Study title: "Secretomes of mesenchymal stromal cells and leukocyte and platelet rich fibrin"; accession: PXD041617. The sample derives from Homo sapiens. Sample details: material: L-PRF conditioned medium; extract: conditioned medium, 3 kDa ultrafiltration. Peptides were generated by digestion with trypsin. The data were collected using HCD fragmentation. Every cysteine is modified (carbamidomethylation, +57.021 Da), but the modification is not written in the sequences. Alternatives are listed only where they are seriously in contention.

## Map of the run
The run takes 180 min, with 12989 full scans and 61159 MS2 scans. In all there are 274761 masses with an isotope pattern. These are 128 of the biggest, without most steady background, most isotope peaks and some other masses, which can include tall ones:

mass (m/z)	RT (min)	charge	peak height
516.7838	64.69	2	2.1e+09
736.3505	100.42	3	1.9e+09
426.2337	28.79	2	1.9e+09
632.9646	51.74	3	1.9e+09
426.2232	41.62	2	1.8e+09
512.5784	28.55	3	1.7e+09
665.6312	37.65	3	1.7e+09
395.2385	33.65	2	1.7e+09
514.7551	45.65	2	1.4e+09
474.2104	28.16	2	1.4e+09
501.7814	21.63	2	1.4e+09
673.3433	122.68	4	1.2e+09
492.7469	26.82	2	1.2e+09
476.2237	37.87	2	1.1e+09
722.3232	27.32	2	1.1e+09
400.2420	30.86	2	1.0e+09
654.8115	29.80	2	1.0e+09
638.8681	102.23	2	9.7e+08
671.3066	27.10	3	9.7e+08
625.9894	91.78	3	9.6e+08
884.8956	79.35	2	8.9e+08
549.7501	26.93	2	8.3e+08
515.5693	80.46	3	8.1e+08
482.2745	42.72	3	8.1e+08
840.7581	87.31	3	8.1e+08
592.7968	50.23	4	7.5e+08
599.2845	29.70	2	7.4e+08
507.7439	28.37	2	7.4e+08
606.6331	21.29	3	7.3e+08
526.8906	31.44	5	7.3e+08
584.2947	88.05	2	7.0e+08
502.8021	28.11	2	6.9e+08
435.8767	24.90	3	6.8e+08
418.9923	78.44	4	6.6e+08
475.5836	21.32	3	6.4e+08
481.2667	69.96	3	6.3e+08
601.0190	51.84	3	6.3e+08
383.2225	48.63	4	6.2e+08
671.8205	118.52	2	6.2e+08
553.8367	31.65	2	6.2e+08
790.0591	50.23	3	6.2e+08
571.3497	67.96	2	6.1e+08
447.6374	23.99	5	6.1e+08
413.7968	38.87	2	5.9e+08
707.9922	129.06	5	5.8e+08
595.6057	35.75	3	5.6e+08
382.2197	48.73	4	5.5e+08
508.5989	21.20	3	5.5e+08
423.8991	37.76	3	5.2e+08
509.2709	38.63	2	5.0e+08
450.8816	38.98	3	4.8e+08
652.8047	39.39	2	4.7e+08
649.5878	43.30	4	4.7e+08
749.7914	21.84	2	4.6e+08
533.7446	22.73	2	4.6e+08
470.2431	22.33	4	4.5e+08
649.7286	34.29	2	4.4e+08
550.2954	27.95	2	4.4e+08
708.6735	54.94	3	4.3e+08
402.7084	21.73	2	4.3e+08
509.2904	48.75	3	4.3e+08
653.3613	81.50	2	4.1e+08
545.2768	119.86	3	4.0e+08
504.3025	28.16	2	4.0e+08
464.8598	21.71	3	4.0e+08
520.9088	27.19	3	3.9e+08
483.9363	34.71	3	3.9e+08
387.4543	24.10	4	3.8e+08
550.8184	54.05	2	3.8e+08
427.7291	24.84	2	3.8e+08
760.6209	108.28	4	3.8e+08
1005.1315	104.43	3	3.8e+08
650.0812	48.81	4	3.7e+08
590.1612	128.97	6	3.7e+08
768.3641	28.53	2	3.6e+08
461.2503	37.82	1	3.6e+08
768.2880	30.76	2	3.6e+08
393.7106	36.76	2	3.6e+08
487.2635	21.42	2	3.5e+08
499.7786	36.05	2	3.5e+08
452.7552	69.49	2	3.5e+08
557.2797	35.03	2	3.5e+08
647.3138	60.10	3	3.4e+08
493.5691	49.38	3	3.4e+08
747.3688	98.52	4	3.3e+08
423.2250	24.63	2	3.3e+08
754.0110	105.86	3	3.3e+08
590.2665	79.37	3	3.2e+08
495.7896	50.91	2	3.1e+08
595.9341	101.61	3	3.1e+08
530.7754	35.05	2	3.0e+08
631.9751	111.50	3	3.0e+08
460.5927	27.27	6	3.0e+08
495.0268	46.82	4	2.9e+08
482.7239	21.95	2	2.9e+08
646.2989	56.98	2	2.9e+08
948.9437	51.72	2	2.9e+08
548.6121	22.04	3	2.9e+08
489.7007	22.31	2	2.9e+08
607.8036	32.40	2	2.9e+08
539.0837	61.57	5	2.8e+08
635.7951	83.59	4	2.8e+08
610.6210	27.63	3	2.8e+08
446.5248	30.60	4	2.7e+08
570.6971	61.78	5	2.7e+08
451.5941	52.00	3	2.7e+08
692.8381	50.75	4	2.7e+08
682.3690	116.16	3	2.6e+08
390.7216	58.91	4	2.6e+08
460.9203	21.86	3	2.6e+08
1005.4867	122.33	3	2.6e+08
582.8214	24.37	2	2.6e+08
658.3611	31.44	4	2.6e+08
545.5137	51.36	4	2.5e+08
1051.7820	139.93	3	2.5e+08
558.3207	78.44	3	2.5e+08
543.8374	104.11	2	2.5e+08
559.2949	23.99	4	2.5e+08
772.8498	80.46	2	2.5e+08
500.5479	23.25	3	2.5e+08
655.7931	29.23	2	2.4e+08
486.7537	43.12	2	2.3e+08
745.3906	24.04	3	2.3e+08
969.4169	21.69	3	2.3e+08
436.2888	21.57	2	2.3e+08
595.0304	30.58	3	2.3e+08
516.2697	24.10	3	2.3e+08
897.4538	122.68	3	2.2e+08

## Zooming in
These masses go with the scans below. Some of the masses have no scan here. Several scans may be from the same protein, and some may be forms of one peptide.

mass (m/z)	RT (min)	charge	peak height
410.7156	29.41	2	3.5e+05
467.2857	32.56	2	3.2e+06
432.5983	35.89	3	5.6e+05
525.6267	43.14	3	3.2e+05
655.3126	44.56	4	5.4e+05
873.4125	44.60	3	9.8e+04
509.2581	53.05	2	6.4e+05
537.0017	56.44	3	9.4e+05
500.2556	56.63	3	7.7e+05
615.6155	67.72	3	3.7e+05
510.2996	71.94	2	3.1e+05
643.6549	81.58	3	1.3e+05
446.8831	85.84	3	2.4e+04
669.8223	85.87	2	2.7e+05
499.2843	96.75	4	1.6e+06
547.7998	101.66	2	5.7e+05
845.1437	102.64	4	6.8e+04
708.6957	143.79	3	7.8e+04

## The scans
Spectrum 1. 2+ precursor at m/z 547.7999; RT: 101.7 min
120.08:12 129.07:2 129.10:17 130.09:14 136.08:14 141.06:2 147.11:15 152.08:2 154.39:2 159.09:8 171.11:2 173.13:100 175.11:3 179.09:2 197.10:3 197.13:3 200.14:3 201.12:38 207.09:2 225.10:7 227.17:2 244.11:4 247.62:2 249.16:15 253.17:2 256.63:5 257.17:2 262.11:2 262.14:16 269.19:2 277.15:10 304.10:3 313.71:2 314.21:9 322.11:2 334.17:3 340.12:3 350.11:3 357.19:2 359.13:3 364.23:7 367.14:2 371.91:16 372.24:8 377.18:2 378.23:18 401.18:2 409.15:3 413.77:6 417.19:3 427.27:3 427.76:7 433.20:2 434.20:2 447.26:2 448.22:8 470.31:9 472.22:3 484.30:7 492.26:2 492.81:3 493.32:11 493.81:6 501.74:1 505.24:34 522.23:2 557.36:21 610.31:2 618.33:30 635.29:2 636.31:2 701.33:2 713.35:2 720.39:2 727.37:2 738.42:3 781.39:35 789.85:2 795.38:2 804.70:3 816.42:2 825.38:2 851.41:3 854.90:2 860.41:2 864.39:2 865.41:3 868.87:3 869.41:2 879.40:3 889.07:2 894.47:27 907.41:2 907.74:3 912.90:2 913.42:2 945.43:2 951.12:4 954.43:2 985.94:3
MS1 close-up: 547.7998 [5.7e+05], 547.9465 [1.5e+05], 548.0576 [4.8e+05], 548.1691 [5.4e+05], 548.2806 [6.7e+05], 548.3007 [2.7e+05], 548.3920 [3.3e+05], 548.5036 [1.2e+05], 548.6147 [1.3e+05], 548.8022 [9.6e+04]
Rank 1: SLLYIGWDK
Match confidence: confident, 99%
From: Proteasome subunit alpha type-4 (PSMA4, P25789)
Fragment assignments: 129.10 = y1-H2O+, 130.09 = y1-NH3+, 136.08 = Y immonium, 147.11 = y1+, 159.09 = W immonium, 171.11 = IG internal, 173.13 = a2+, 201.12 = b2+, 227.17 = LL internal, 244.11 = GW internal, 249.16 = LY-CO internal, 262.14 = y2+, 277.15 = LY internal, 314.21 = b3+, 334.17 = YIG internal, 357.19 = IGW internal, 359.13 = GWD internal, 447.26 = LYIG internal, 448.22 = y3+, 472.22 = IGWD internal, 505.24 = y4+, 618.33 = y5+, 781.39 = y6+, 894.47 = y7+

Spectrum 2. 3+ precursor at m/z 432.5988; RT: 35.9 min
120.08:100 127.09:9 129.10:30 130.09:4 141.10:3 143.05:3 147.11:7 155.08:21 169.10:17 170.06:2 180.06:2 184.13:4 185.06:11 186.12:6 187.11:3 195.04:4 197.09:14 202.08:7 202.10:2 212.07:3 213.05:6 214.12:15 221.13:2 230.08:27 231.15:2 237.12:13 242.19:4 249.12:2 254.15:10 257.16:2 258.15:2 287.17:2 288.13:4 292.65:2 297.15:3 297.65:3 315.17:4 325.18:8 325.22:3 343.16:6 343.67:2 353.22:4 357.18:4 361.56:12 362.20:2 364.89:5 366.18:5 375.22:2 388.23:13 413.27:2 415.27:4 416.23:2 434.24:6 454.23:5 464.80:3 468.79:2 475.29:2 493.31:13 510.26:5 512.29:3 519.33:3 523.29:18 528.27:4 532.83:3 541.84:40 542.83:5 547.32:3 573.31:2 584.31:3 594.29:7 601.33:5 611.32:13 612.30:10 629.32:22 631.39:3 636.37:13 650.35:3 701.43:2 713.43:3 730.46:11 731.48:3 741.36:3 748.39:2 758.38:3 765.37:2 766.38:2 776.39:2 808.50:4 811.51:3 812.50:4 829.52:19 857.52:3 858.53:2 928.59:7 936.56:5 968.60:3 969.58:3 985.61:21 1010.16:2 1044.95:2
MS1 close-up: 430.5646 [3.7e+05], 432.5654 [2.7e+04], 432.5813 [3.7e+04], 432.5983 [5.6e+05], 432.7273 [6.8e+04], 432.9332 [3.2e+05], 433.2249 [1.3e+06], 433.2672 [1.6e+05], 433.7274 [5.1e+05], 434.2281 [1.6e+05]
Rank 1: VNPGVVVRISQK
Match confidence: confident, 99%
From: Bactericidal permeability-increasing protein (BPI, P17213)
Fragment assignments: 129.10 = y1-H2O+, 130.09 = y1-NH3+, 147.11 = y1+, 186.12 = a2+, 197.09 = b2-NH3+, 214.12 = b2+, 254.15 = PGV internal, 257.16 = y2-H2O+, 258.15 = y2-NH3+, 353.22 = PGVV internal, 361.56 = y10+++, 362.20 = y3+, 415.27 = y7++, 464.80 = y8++, 475.29 = y4+, 493.31 = y9++, 532.83 = y10-H2O++, 541.84 = y10++, 631.39 = y5+, 713.43 = y6-NH3+, 730.46 = y6+, 811.51 = y7-H2O+, 812.50 = y7-NH3+, 829.52 = y7+, 928.59 = y8+, 985.61 = y9+

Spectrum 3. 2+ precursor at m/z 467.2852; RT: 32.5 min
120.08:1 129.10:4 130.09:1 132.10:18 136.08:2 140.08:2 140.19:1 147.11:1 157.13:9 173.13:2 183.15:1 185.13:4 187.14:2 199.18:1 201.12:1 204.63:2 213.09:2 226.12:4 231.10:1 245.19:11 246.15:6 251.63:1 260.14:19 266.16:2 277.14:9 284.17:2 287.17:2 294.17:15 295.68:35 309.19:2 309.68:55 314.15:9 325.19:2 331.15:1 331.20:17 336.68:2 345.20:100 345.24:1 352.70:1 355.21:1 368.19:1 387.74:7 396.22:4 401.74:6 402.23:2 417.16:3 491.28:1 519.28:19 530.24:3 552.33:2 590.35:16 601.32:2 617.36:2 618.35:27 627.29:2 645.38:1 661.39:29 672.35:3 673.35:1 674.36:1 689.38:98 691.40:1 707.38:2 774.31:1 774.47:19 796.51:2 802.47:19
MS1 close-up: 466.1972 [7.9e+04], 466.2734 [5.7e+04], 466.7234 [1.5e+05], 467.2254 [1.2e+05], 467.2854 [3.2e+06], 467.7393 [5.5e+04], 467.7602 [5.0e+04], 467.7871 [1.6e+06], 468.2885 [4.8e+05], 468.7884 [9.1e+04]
Rank 1: HRPQVAII
Match confidence: confident, 99%
From: Purine nucleoside phosphorylase (PNP, P00491)
Fragment assignments: 132.10 = y1+, 157.13 = AI-CO internal, 185.13 = AI internal, 226.12 = PQ internal, 245.19 = y2+, 251.63 = b4-NH3++, 260.14 = b4++, 277.14 = b2-NH3+, 294.17 = b2+, 309.68 = b5++, 325.19 = PQV internal, 336.68 = b6-NH3++, 345.20 = b6++, 396.22 = PQVA internal, 401.74 = b7++, 519.28 = b4+, 590.35 = a5+, 601.32 = b5-NH3+, 618.35 = b5+, 661.39 = a6+, 672.35 = b6-NH3+, 689.38 = b6+, 774.47 = a7+, 796.51 = y7+, 802.47 = b7+

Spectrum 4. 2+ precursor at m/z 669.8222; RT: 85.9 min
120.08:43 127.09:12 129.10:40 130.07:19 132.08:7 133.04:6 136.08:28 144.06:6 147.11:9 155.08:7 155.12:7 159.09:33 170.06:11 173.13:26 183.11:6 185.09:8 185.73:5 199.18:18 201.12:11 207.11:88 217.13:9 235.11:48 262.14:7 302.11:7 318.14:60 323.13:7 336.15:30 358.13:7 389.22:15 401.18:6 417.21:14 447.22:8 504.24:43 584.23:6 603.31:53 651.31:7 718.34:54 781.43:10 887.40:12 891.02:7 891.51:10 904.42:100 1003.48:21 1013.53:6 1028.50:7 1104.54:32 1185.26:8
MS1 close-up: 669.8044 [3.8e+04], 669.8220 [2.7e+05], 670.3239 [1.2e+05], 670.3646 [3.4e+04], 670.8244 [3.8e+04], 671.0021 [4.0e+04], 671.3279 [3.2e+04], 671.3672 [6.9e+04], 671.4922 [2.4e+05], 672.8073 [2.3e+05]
Rank 1: SFTVWDVGGQDK
Match confidence: confident, 99%
From: ADP-ribosylation factor 1 (ARF1, P84077) (or a close relative)
Fragment assignments: 120.08 = F immonium, 129.10 = y1-H2O+, 147.11 = y1+, 159.09 = W immonium, 173.13 = TV-CO internal, 183.11 = TV-H2O internal, 201.12 = TV internal, 207.11 = a2+, 235.11 = b2+, 262.14 = y2+, 302.11 = WD internal, 318.14 = b3-H2O+, 336.15 = b3+, 401.18 = VWD internal, 417.21 = b4-H2O+, 447.22 = y4+, 504.24 = y5+, 603.31 = y6+, 718.34 = y7+, 887.40 = y8-NH3+, 904.42 = y8+, 1003.48 = y9+, 1104.54 = y10+

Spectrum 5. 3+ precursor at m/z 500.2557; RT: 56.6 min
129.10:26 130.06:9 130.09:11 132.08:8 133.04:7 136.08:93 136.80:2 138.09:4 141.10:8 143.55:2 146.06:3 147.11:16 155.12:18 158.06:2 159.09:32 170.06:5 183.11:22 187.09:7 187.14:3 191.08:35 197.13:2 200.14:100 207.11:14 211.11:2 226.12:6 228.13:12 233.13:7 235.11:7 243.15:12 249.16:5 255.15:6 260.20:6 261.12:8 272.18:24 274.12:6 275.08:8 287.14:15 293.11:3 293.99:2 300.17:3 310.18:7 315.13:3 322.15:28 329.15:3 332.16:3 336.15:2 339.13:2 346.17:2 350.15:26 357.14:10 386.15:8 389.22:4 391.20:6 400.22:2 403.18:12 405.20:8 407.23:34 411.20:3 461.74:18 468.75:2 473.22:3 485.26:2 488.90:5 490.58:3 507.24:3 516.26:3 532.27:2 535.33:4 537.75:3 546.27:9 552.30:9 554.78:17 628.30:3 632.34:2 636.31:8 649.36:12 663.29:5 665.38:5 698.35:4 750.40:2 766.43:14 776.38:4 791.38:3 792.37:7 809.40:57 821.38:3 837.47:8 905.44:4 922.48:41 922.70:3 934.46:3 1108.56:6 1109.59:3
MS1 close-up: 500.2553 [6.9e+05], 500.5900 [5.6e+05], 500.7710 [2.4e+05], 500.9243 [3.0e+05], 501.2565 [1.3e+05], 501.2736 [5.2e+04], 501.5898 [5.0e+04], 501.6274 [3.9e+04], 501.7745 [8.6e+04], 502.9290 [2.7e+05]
Rank 1: NLYWICNKPYK
Match confidence: confident, 99%
From: Early activation antigen CD69 (CD69, Q07108)
Fragment assignments: 129.10 = y1-H2O+, 130.09 = y1-NH3+, 133.04 = C(cam) immonium, 136.08 = Y immonium, 147.11 = y1+, 159.09 = W immonium, 200.14 = a2+, 211.11 = b2-NH3+, 228.13 = b2+, 233.13 = PY-CO internal, 243.15 = NK internal, 261.12 = PY internal, 272.18 = WI-CO internal, 274.12 = IC internal, 275.08 = CN internal, 300.17 = WI internal, 310.18 = y2+, 322.15 = YW-CO internal, 350.15 = YW internal, 391.20 = b3+, 403.18 = CNK internal, 405.20 = y6++, 407.23 = y3+, 461.74 = y7++, 516.26 = ICNK internal, 535.33 = y4+, 546.27 = y8-NH3++, 554.78 = y8++, 632.34 = y5-NH3+, 636.31 = y9++, 649.36 = y5+, 792.37 = y6-NH3+, 809.40 = y6+, 922.48 = y7+, 1108.56 = y8+

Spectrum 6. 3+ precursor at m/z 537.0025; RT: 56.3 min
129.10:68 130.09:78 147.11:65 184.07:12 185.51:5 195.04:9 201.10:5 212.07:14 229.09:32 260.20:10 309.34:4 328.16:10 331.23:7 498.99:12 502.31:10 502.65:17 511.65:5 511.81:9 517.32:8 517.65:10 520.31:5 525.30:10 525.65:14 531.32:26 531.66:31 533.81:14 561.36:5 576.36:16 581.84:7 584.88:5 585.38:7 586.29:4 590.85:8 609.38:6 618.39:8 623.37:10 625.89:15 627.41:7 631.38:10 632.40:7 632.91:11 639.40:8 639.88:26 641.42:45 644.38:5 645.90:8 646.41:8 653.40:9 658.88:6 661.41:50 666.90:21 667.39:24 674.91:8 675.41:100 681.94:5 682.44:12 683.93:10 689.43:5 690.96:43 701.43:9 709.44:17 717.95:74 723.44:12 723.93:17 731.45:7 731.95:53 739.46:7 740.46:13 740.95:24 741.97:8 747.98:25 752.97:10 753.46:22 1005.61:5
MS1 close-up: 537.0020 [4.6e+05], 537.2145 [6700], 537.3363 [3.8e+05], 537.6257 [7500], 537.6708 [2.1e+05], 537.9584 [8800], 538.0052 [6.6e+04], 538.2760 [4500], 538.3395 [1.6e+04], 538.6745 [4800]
Rank 1: NNVLAIRREIVALK
Match confidence: confident, 99%
From: Olfactomedin-4 (OLFM4, Q6UX06)
Fragment assignments: 129.10 = y1-H2O+, 130.09 = y1-NH3+, 147.11 = y1+, 201.10 = a2+, 212.07 = b2-NH3+, 229.09 = b2+, 260.20 = y2+, 328.16 = b3+, 331.23 = y3+, 498.99 = y13+++, 525.30 = b9-NH3++, 531.32 = prec-NH3+++, 533.81 = b9++, 581.84 = b10-NH3++, 584.88 = y10++, 585.38 = y10++ 13C, 631.38 = b11-NH3++, 632.91 = y11-NH3++, 639.88 = b11++, 641.42 = y11++, 666.90 = b12-NH3++, 667.39 = b12-NH3++ 13C, 675.41 = b12++, 682.44 = y12-NH3++, 690.96 = y12++, 723.44 = b13-NH3++, 723.93 = b13-NH3++ 13C, 731.95 = b13++, 739.46 = y13-NH3++, 747.98 = y13++

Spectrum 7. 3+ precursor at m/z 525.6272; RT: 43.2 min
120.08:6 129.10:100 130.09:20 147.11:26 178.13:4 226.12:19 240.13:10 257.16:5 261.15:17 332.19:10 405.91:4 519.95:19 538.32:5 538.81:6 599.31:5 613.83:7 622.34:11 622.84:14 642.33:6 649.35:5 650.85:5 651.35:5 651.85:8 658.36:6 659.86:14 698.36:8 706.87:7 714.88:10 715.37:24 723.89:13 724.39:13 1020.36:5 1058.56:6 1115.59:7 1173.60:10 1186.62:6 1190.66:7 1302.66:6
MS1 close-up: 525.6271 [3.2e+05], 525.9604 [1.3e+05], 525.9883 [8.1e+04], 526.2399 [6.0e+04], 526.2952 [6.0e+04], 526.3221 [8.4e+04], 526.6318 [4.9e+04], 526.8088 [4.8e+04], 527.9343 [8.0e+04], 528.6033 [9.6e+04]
Rank 1: KQQDVVRFLEANK
Match confidence: confident, 99%
From: SH3 domain-binding glutamic acid-rich-like protein 2 (SH3BGRL2, Q9UJC5)
Fragment assignments: 120.08 = b2-H2O++, 129.10 = y1-H2O+, 130.09 = y1-NH3+, 147.11 = y1+, 240.13 = b2-NH3+, 257.16 = b2+, 261.15 = y2+, 332.19 = y3+, 519.95 = prec-NH3+++, 538.32 = y9++, 599.31 = b5+, 613.83 = b10-NH3++, 622.34 = b10++, 622.84 = b10++ 13C, 649.35 = b11-NH3++, 650.85 = y11-H2O++, 651.35 = y11-NH3++, 651.85 = y11-NH3++ 13C, 659.86 = y11++, 714.88 = b12++, 715.37 = y12-NH3++, 723.89 = y12++, 724.39 = y12++ 13C, 1190.66 = y10+

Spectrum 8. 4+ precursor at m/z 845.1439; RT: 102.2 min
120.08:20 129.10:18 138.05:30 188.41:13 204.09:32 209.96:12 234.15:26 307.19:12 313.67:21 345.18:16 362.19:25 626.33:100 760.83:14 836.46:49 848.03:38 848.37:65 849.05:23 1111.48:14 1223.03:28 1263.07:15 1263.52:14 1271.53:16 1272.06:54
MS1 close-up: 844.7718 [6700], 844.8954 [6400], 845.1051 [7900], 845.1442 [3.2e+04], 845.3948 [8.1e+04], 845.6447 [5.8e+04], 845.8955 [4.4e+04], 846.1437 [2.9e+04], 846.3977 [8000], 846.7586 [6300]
Rank 1: KPTQGNPLPPQIFNGDRYCGDYDSFFESK
Match confidence: possible, 60%
Competing matches: anything else (possible, 40%)
From: SH3 domain-binding glutamic acid-rich-like protein 2 (SH3BGRL2, Q9UJC5), if the peptide is right
Fragment assignments: 120.08 = F immonium, 129.10 = y1-H2O+, 234.15 = y2+, 313.67 = b6++, 345.18 = y3-H2O+, 362.19 = b7++, 626.33 = b6+, 836.46 = b8+, 848.03 = y21+++, 848.37 = y21+++ 13C, 1223.03 = y20++, 1271.53 = y21++

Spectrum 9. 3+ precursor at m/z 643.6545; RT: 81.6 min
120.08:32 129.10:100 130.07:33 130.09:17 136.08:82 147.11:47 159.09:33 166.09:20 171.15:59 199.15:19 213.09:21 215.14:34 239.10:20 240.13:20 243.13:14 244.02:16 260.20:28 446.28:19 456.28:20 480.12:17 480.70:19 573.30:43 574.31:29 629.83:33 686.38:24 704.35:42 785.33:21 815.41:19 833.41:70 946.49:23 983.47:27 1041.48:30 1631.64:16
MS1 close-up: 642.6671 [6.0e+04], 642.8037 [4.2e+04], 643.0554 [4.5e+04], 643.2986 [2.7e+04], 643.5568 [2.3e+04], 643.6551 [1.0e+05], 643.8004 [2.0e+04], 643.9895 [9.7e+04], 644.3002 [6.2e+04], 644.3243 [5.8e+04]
Rank 1: VVKEPDEGELEEEWLK
Match confidence: confident, 99%
From: Rho GTPase-activating protein 18 (ARHGAP18, Q8N392)
Fragment assignments: 129.10 = y1-H2O+, 130.09 = y1-NH3+, 147.11 = y1+, 159.09 = W immonium, 171.15 = a2+, 199.15 = b2+, 213.09 = PD internal, 215.14 = EL-CO internal, 243.13 = EL internal, 260.20 = y2+, 446.28 = y3+, 456.28 = b4+, 704.35 = y5+, 815.41 = y6-H2O+, 833.41 = y6+, 946.49 = y7+, 983.47 = b9+

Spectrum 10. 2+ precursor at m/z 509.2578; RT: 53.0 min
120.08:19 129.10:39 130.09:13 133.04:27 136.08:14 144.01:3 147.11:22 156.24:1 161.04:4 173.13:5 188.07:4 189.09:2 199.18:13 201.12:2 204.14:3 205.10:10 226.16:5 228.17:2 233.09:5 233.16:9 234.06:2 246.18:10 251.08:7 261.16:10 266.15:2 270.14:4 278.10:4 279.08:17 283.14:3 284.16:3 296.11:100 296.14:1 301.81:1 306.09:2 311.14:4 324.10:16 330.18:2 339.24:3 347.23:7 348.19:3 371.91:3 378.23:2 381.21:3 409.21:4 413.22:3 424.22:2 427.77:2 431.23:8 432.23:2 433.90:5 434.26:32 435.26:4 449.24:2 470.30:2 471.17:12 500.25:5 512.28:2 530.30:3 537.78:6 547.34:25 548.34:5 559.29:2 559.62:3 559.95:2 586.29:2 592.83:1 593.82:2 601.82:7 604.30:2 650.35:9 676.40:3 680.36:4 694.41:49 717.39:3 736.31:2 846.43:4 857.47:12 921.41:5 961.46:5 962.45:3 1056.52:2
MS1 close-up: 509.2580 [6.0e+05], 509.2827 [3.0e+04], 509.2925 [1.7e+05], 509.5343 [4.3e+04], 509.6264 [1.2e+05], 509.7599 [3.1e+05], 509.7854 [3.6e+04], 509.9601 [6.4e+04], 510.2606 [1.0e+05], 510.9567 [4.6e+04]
Rank 1: CYFISTVK
Match confidence: confident, 99%
From: Early activation antigen CD69 (CD69, Q07108)
Fragment assignments: 120.08 = F immonium, 129.10 = y1-H2O+, 130.09 = y1-NH3+, 133.04 = a1+, 136.08 = Y immonium, 147.11 = y1+, 173.13 = IS-CO internal, 189.09 = ST internal, 201.12 = IS internal, 228.17 = y2-H2O+, 233.16 = FI-CO internal, 246.18 = y2+, 261.16 = FI internal, 283.14 = YF-CO internal, 296.11 = a2+, 306.09 = b2-H2O+, 311.14 = YF internal, 324.10 = b2+, 347.23 = y3+, 424.22 = YFI internal, 434.26 = y4+, 449.24 = FIST internal, 471.17 = b3+, 500.25 = prec-H2O++, 547.34 = y5+, 676.40 = y6-H2O+, 694.41 = y6+, 857.47 = y7+

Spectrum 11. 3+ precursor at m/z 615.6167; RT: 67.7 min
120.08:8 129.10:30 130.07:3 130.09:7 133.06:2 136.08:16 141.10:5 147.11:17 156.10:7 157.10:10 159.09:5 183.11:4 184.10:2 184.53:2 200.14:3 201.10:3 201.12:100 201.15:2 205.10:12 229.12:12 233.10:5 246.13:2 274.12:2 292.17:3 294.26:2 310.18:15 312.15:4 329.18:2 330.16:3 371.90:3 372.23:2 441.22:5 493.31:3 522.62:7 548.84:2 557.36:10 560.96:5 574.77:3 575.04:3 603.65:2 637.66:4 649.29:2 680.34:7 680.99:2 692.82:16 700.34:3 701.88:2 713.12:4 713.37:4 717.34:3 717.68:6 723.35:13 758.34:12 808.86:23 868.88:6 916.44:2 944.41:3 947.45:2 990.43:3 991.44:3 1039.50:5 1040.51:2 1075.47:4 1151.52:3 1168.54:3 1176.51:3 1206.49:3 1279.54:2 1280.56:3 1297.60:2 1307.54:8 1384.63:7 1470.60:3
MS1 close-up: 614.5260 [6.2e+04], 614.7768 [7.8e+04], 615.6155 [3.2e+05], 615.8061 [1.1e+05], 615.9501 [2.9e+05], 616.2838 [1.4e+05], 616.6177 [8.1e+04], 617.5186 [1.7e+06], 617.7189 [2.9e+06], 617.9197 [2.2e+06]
Rank 1: DITMSEEQRQWMYK
Match confidence: confident, 99%
From: SH3 domain-binding glutamic acid-rich-like protein 2 (SH3BGRL2, Q9UJC5)
Fragment assignments: 129.10 = y1-H2O+, 130.09 = y1-NH3+, 136.08 = Y immonium, 147.11 = y1+, 159.09 = W immonium, 201.12 = a2+, 205.10 = TM-CO internal, 229.12 = b2+, 233.10 = TM internal, 292.17 = y2-H2O+, 310.18 = y2+, 312.15 = b3-H2O+, 330.16 = b3+, 441.22 = y3+, 692.82 = y10++, 758.34 = y11++, 808.86 = y12++, 1151.52 = y8-NH3+, 1168.54 = y8+, 1280.56 = y9-NH3+, 1297.60 = y9+, 1384.63 = y10+

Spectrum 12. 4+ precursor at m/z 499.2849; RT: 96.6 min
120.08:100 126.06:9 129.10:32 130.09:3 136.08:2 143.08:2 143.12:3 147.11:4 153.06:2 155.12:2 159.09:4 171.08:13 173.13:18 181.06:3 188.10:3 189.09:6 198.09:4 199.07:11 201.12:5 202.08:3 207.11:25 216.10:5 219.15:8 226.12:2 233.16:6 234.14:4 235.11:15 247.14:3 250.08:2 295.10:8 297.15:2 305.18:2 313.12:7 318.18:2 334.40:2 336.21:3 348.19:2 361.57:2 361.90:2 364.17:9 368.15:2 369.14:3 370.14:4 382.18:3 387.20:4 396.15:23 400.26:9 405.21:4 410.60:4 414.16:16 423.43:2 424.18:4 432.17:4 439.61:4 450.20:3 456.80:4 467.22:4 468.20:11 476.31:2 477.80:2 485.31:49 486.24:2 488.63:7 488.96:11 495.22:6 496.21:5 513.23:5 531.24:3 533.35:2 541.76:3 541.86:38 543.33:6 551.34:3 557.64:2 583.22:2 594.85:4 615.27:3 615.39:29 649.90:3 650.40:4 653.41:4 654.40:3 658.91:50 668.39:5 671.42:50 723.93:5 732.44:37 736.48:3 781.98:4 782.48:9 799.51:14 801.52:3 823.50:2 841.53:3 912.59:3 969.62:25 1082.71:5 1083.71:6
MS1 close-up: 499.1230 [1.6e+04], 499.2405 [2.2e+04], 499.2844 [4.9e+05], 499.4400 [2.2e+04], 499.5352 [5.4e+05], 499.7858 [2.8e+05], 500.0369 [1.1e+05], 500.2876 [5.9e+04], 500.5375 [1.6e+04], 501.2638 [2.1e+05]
Rank 1: ESNTVFSFLGLKPRLASK
Match confidence: confident, 99%
From: SH3 domain-binding glutamic acid-rich-like protein 2 (SH3BGRL2, Q9UJC5)
Fragment assignments: 120.08 = F immonium, 129.10 = y1-H2O+, 130.09 = y1-NH3+, 147.11 = y1+, 188.10 = NT-CO internal, 189.09 = a2+, 198.09 = NT-H2O internal, 199.07 = b2-H2O+, 201.12 = y4-NH3++, 202.08 = SN internal, 207.11 = FS-CO internal, 216.10 = NT internal, 219.15 = VF-CO internal, 234.14 = y2+, 235.11 = FS internal, 247.14 = VF internal, 305.18 = y3+, 313.12 = b3-H2O+, 318.18 = FLG internal, 336.21 = y6++, 361.57 = y10+++, 361.90 = y10+++ 13C, 364.17 = FSF-H2O internal, 382.18 = FSF internal, 400.26 = y7++, 405.21 = SFLG internal, 410.60 = y11+++, 414.16 = b4-H2O+, 432.17 = b4+, 439.61 = y12+++, 456.80 = y8++, 476.31 = y9-H2O++, 485.31 = y9++, 488.63 = y13+++, 488.96 = y13+++ 13C, 513.23 = b5-H2O+, 531.24 = b5+, 533.35 = y10-NH3++, 541.86 = y10++, 615.39 = y11++, 649.90 = y12-H2O++, 650.40 = y12-NH3++, 653.41 = y6-H2O+, 654.40 = y6-NH3+, 658.91 = y12++, 671.42 = y6+, 723.93 = y13-NH3++, 732.44 = y13++, 781.98 = y14++, 782.48 = y7-NH3+, 799.51 = y7+, 823.50 = y15-H2O++, 912.59 = y8+, 969.62 = y9+, 1082.71 = y10+, 1083.71 = y10+ 13C

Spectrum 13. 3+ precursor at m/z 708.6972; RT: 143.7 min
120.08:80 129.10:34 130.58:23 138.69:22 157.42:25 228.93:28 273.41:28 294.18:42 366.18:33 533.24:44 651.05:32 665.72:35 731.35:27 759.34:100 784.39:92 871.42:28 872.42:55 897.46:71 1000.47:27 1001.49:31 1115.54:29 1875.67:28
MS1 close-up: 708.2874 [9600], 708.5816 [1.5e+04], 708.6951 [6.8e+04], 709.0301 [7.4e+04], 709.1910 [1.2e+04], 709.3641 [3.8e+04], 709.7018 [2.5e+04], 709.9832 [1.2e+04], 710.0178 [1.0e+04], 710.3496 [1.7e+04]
Rank 1: FDRNPELQNLLLDDFFK
Match confidence: probable, 90%
From: 6-phosphogluconate dehydrogenase, decarboxylating (PGD, P52209)
Fragment assignments: 120.08 = F immonium, 129.10 = y1-H2O+, 294.18 = y2+, 533.24 = b4+, 759.34 = b6+, 784.39 = y6+, 872.42 = b7+, 897.46 = y7+, 1000.47 = b8+, 1001.49 = b8+ 13C

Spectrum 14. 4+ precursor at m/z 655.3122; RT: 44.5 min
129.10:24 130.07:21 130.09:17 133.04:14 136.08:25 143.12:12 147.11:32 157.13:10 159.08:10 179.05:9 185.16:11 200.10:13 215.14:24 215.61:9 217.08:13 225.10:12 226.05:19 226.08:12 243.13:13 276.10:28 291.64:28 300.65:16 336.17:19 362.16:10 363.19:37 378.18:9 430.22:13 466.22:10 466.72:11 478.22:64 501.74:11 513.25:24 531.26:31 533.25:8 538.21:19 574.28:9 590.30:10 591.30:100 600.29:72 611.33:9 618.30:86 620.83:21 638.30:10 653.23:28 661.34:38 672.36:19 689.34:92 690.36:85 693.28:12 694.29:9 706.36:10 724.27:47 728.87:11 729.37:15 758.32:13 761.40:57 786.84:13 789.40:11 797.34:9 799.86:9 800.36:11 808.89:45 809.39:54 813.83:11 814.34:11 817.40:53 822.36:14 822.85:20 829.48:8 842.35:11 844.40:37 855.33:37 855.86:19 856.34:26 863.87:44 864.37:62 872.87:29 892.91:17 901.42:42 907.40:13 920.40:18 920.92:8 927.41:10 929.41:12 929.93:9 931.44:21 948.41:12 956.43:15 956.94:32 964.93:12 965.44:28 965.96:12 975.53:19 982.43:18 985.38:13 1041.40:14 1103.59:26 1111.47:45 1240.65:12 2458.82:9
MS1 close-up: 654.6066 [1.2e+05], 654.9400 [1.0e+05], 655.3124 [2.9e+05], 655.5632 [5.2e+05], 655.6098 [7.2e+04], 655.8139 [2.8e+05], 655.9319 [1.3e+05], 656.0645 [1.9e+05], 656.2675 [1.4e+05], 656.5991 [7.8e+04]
Rank 1: RSWTSAQNACSEHGATLAVIDSEK
Match confidence: confident, 99%
From: Early activation antigen CD69 (CD69, Q07108)
Fragment assignments: 129.10 = y1-H2O+, 130.09 = y1-NH3+, 133.04 = C(cam) immonium, 147.11 = y1+, 159.08 = SA internal, 200.10 = AQ internal, 215.14 = TL internal, 215.61 = b3++, 217.08 = SE internal, 300.65 = b5-H2O++, 336.17 = b6-H2O++, 363.19 = y3+, 430.22 = b3+, 466.22 = b8++, 466.72 = b8++ 13C, 478.22 = y4+, 501.74 = b9++, 513.25 = b4-H2O+, 531.26 = b4+, 574.28 = y5-NH3+, 590.30 = a5+, 591.30 = y5+, 600.29 = b5-H2O+, 618.30 = b5+, 620.83 = y12++, 661.34 = a6+, 672.36 = y6-H2O+, 689.34 = b6+, 690.36 = y6+, 728.87 = y14++, 729.37 = y14++ 13C, 758.32 = b13++, 761.40 = y7+, 786.84 = b14++, 789.40 = a7+, 800.36 = b7-NH3+, 808.89 = y15++, 809.39 = y15++ 13C, 813.83 = b15-NH3++, 817.40 = b7+, 822.36 = b15++, 844.40 = y16++, 863.87 = b16-H2O++, 864.37 = b16-NH3++, 872.87 = b16++, 892.91 = y17-NH3++, 901.42 = y17++, 920.40 = b17-H2O++, 920.92 = b17-NH3++, 929.41 = b17++, 931.44 = b8+, 956.43 = b18-NH3++, 956.94 = y18-NH3++, 964.93 = b18++, 965.44 = y18++, 975.53 = y9+, 1103.59 = y11+, 1240.65 = y12+

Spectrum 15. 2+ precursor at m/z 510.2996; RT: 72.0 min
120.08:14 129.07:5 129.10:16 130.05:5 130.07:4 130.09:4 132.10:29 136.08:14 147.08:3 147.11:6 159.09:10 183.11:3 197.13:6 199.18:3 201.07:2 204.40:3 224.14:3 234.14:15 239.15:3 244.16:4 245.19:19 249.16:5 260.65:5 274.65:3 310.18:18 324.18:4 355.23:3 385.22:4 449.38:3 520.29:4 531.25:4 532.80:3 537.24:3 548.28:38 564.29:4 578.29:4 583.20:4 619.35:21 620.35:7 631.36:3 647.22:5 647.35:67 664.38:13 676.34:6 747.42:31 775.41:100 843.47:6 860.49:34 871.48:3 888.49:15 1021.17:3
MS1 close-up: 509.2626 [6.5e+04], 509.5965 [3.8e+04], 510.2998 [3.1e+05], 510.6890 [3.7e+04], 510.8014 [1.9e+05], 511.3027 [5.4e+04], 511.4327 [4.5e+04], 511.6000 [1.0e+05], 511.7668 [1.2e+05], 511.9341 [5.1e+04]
Rank 1: VREYVQLI
Match confidence: confident, 98%
From: Olfactomedin-4 (OLFM4, Q6UX06)
Fragment assignments: 132.10 = y1+, 136.08 = Y immonium, 239.15 = b2-NH3+, 245.19 = y2+, 274.65 = b4++, 324.18 = b5++, 385.22 = b3+, 520.29 = a4+, 531.25 = b4-NH3+, 548.28 = b4+, 619.35 = a5+, 647.35 = b5+, 747.42 = a6+, 775.41 = b6+, 860.49 = a7+, 888.49 = b7+

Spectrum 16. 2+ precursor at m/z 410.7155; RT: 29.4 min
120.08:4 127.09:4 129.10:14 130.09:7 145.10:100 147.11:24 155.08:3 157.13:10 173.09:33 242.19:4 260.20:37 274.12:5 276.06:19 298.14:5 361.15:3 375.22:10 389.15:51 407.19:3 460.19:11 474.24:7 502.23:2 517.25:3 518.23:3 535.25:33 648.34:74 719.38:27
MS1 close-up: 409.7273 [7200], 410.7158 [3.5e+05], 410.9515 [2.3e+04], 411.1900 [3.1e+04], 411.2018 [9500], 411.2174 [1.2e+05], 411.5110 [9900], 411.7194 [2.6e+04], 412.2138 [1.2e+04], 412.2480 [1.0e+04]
Rank 1: TALCDIK
Match confidence: confident, 99%
From: Proteasome subunit alpha type-4 (PSMA4, P25789)
Fragment assignments: 129.10 = y1-H2O+, 130.09 = y1-NH3+, 145.10 = a2+, 147.11 = y1+, 155.08 = b2-H2O+, 173.09 = b2+, 242.19 = y2-H2O+, 260.20 = y2+, 274.12 = LC internal, 276.06 = CD internal, 375.22 = y3+, 389.15 = LCD internal, 460.19 = ALCD internal, 502.23 = LCDI internal, 518.23 = y4-NH3+, 535.25 = y4+, 648.34 = y5+, 719.38 = y6+

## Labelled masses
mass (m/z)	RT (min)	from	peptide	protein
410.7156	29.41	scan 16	TALCDIK	PSMA4
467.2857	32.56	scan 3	HRPQVAII	PNP
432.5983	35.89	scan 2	VNPGVVVRISQK	BPI
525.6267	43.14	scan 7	KQQDVVRFLEANK	SH3BGRL2
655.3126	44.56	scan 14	RSWTSAQNACSEHGATLAVIDSEK	CD69
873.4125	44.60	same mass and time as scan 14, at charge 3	RSWTSAQNACSEHGATLAVIDSEK	CD69
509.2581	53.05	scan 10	CYFISTVK	CD69
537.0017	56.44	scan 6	NNVLAIRREIVALK	OLFM4
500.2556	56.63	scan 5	NLYWICNKPYK	CD69
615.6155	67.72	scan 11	DITMSEEQRQWMYK	SH3BGRL2
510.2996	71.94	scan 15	VREYVQLI	OLFM4
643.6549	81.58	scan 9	VVKEPDEGELEEEWLK	ARHGAP18
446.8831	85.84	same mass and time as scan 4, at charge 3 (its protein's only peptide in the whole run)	SFTVWDVGGQDK	ARF1 (or a close relative) (rests on one peptide)
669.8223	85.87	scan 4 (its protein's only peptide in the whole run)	SFTVWDVGGQDK	ARF1 (or a close relative) (rests on one peptide)
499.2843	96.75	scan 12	ESNTVFSFLGLKPRLASK	SH3BGRL2
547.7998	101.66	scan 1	SLLYIGWDK	PSMA4
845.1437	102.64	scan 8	KPTQGNPLPPQIFNGDRYCGDYDSFFESK (uncertain)	SH3BGRL2, if the peptide is right
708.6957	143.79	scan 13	FDRNPELQNLLLDDFFK	PGD

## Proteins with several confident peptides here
- Scans 1 and 16: 2 peptides of Proteasome subunit alpha type-4 (PSMA4, P25789). These scans cover residues 112-118 and 133-141 of its 261 residues.
- Scans 5, 10 and 14: 3 peptides of Early activation antigen CD69 (CD69, Q07108). These scans cover residues 96-127 and 189-199 of its 199 residues.
- Scans 6 and 15: 2 peptides of Olfactomedin-4 (OLFM4, Q6UX06). These scans cover residues 120-127 and 207-220 of its 510 residues.
- Scans 7, 11 and 12: 3 peptides of SH3 domain-binding glutamic acid-rich-like protein 2 (SH3BGRL2, Q9UJC5). These scans cover residues 19-31, 38-51 and 87-104 of its 107 residues. Scan 8 may belong here too.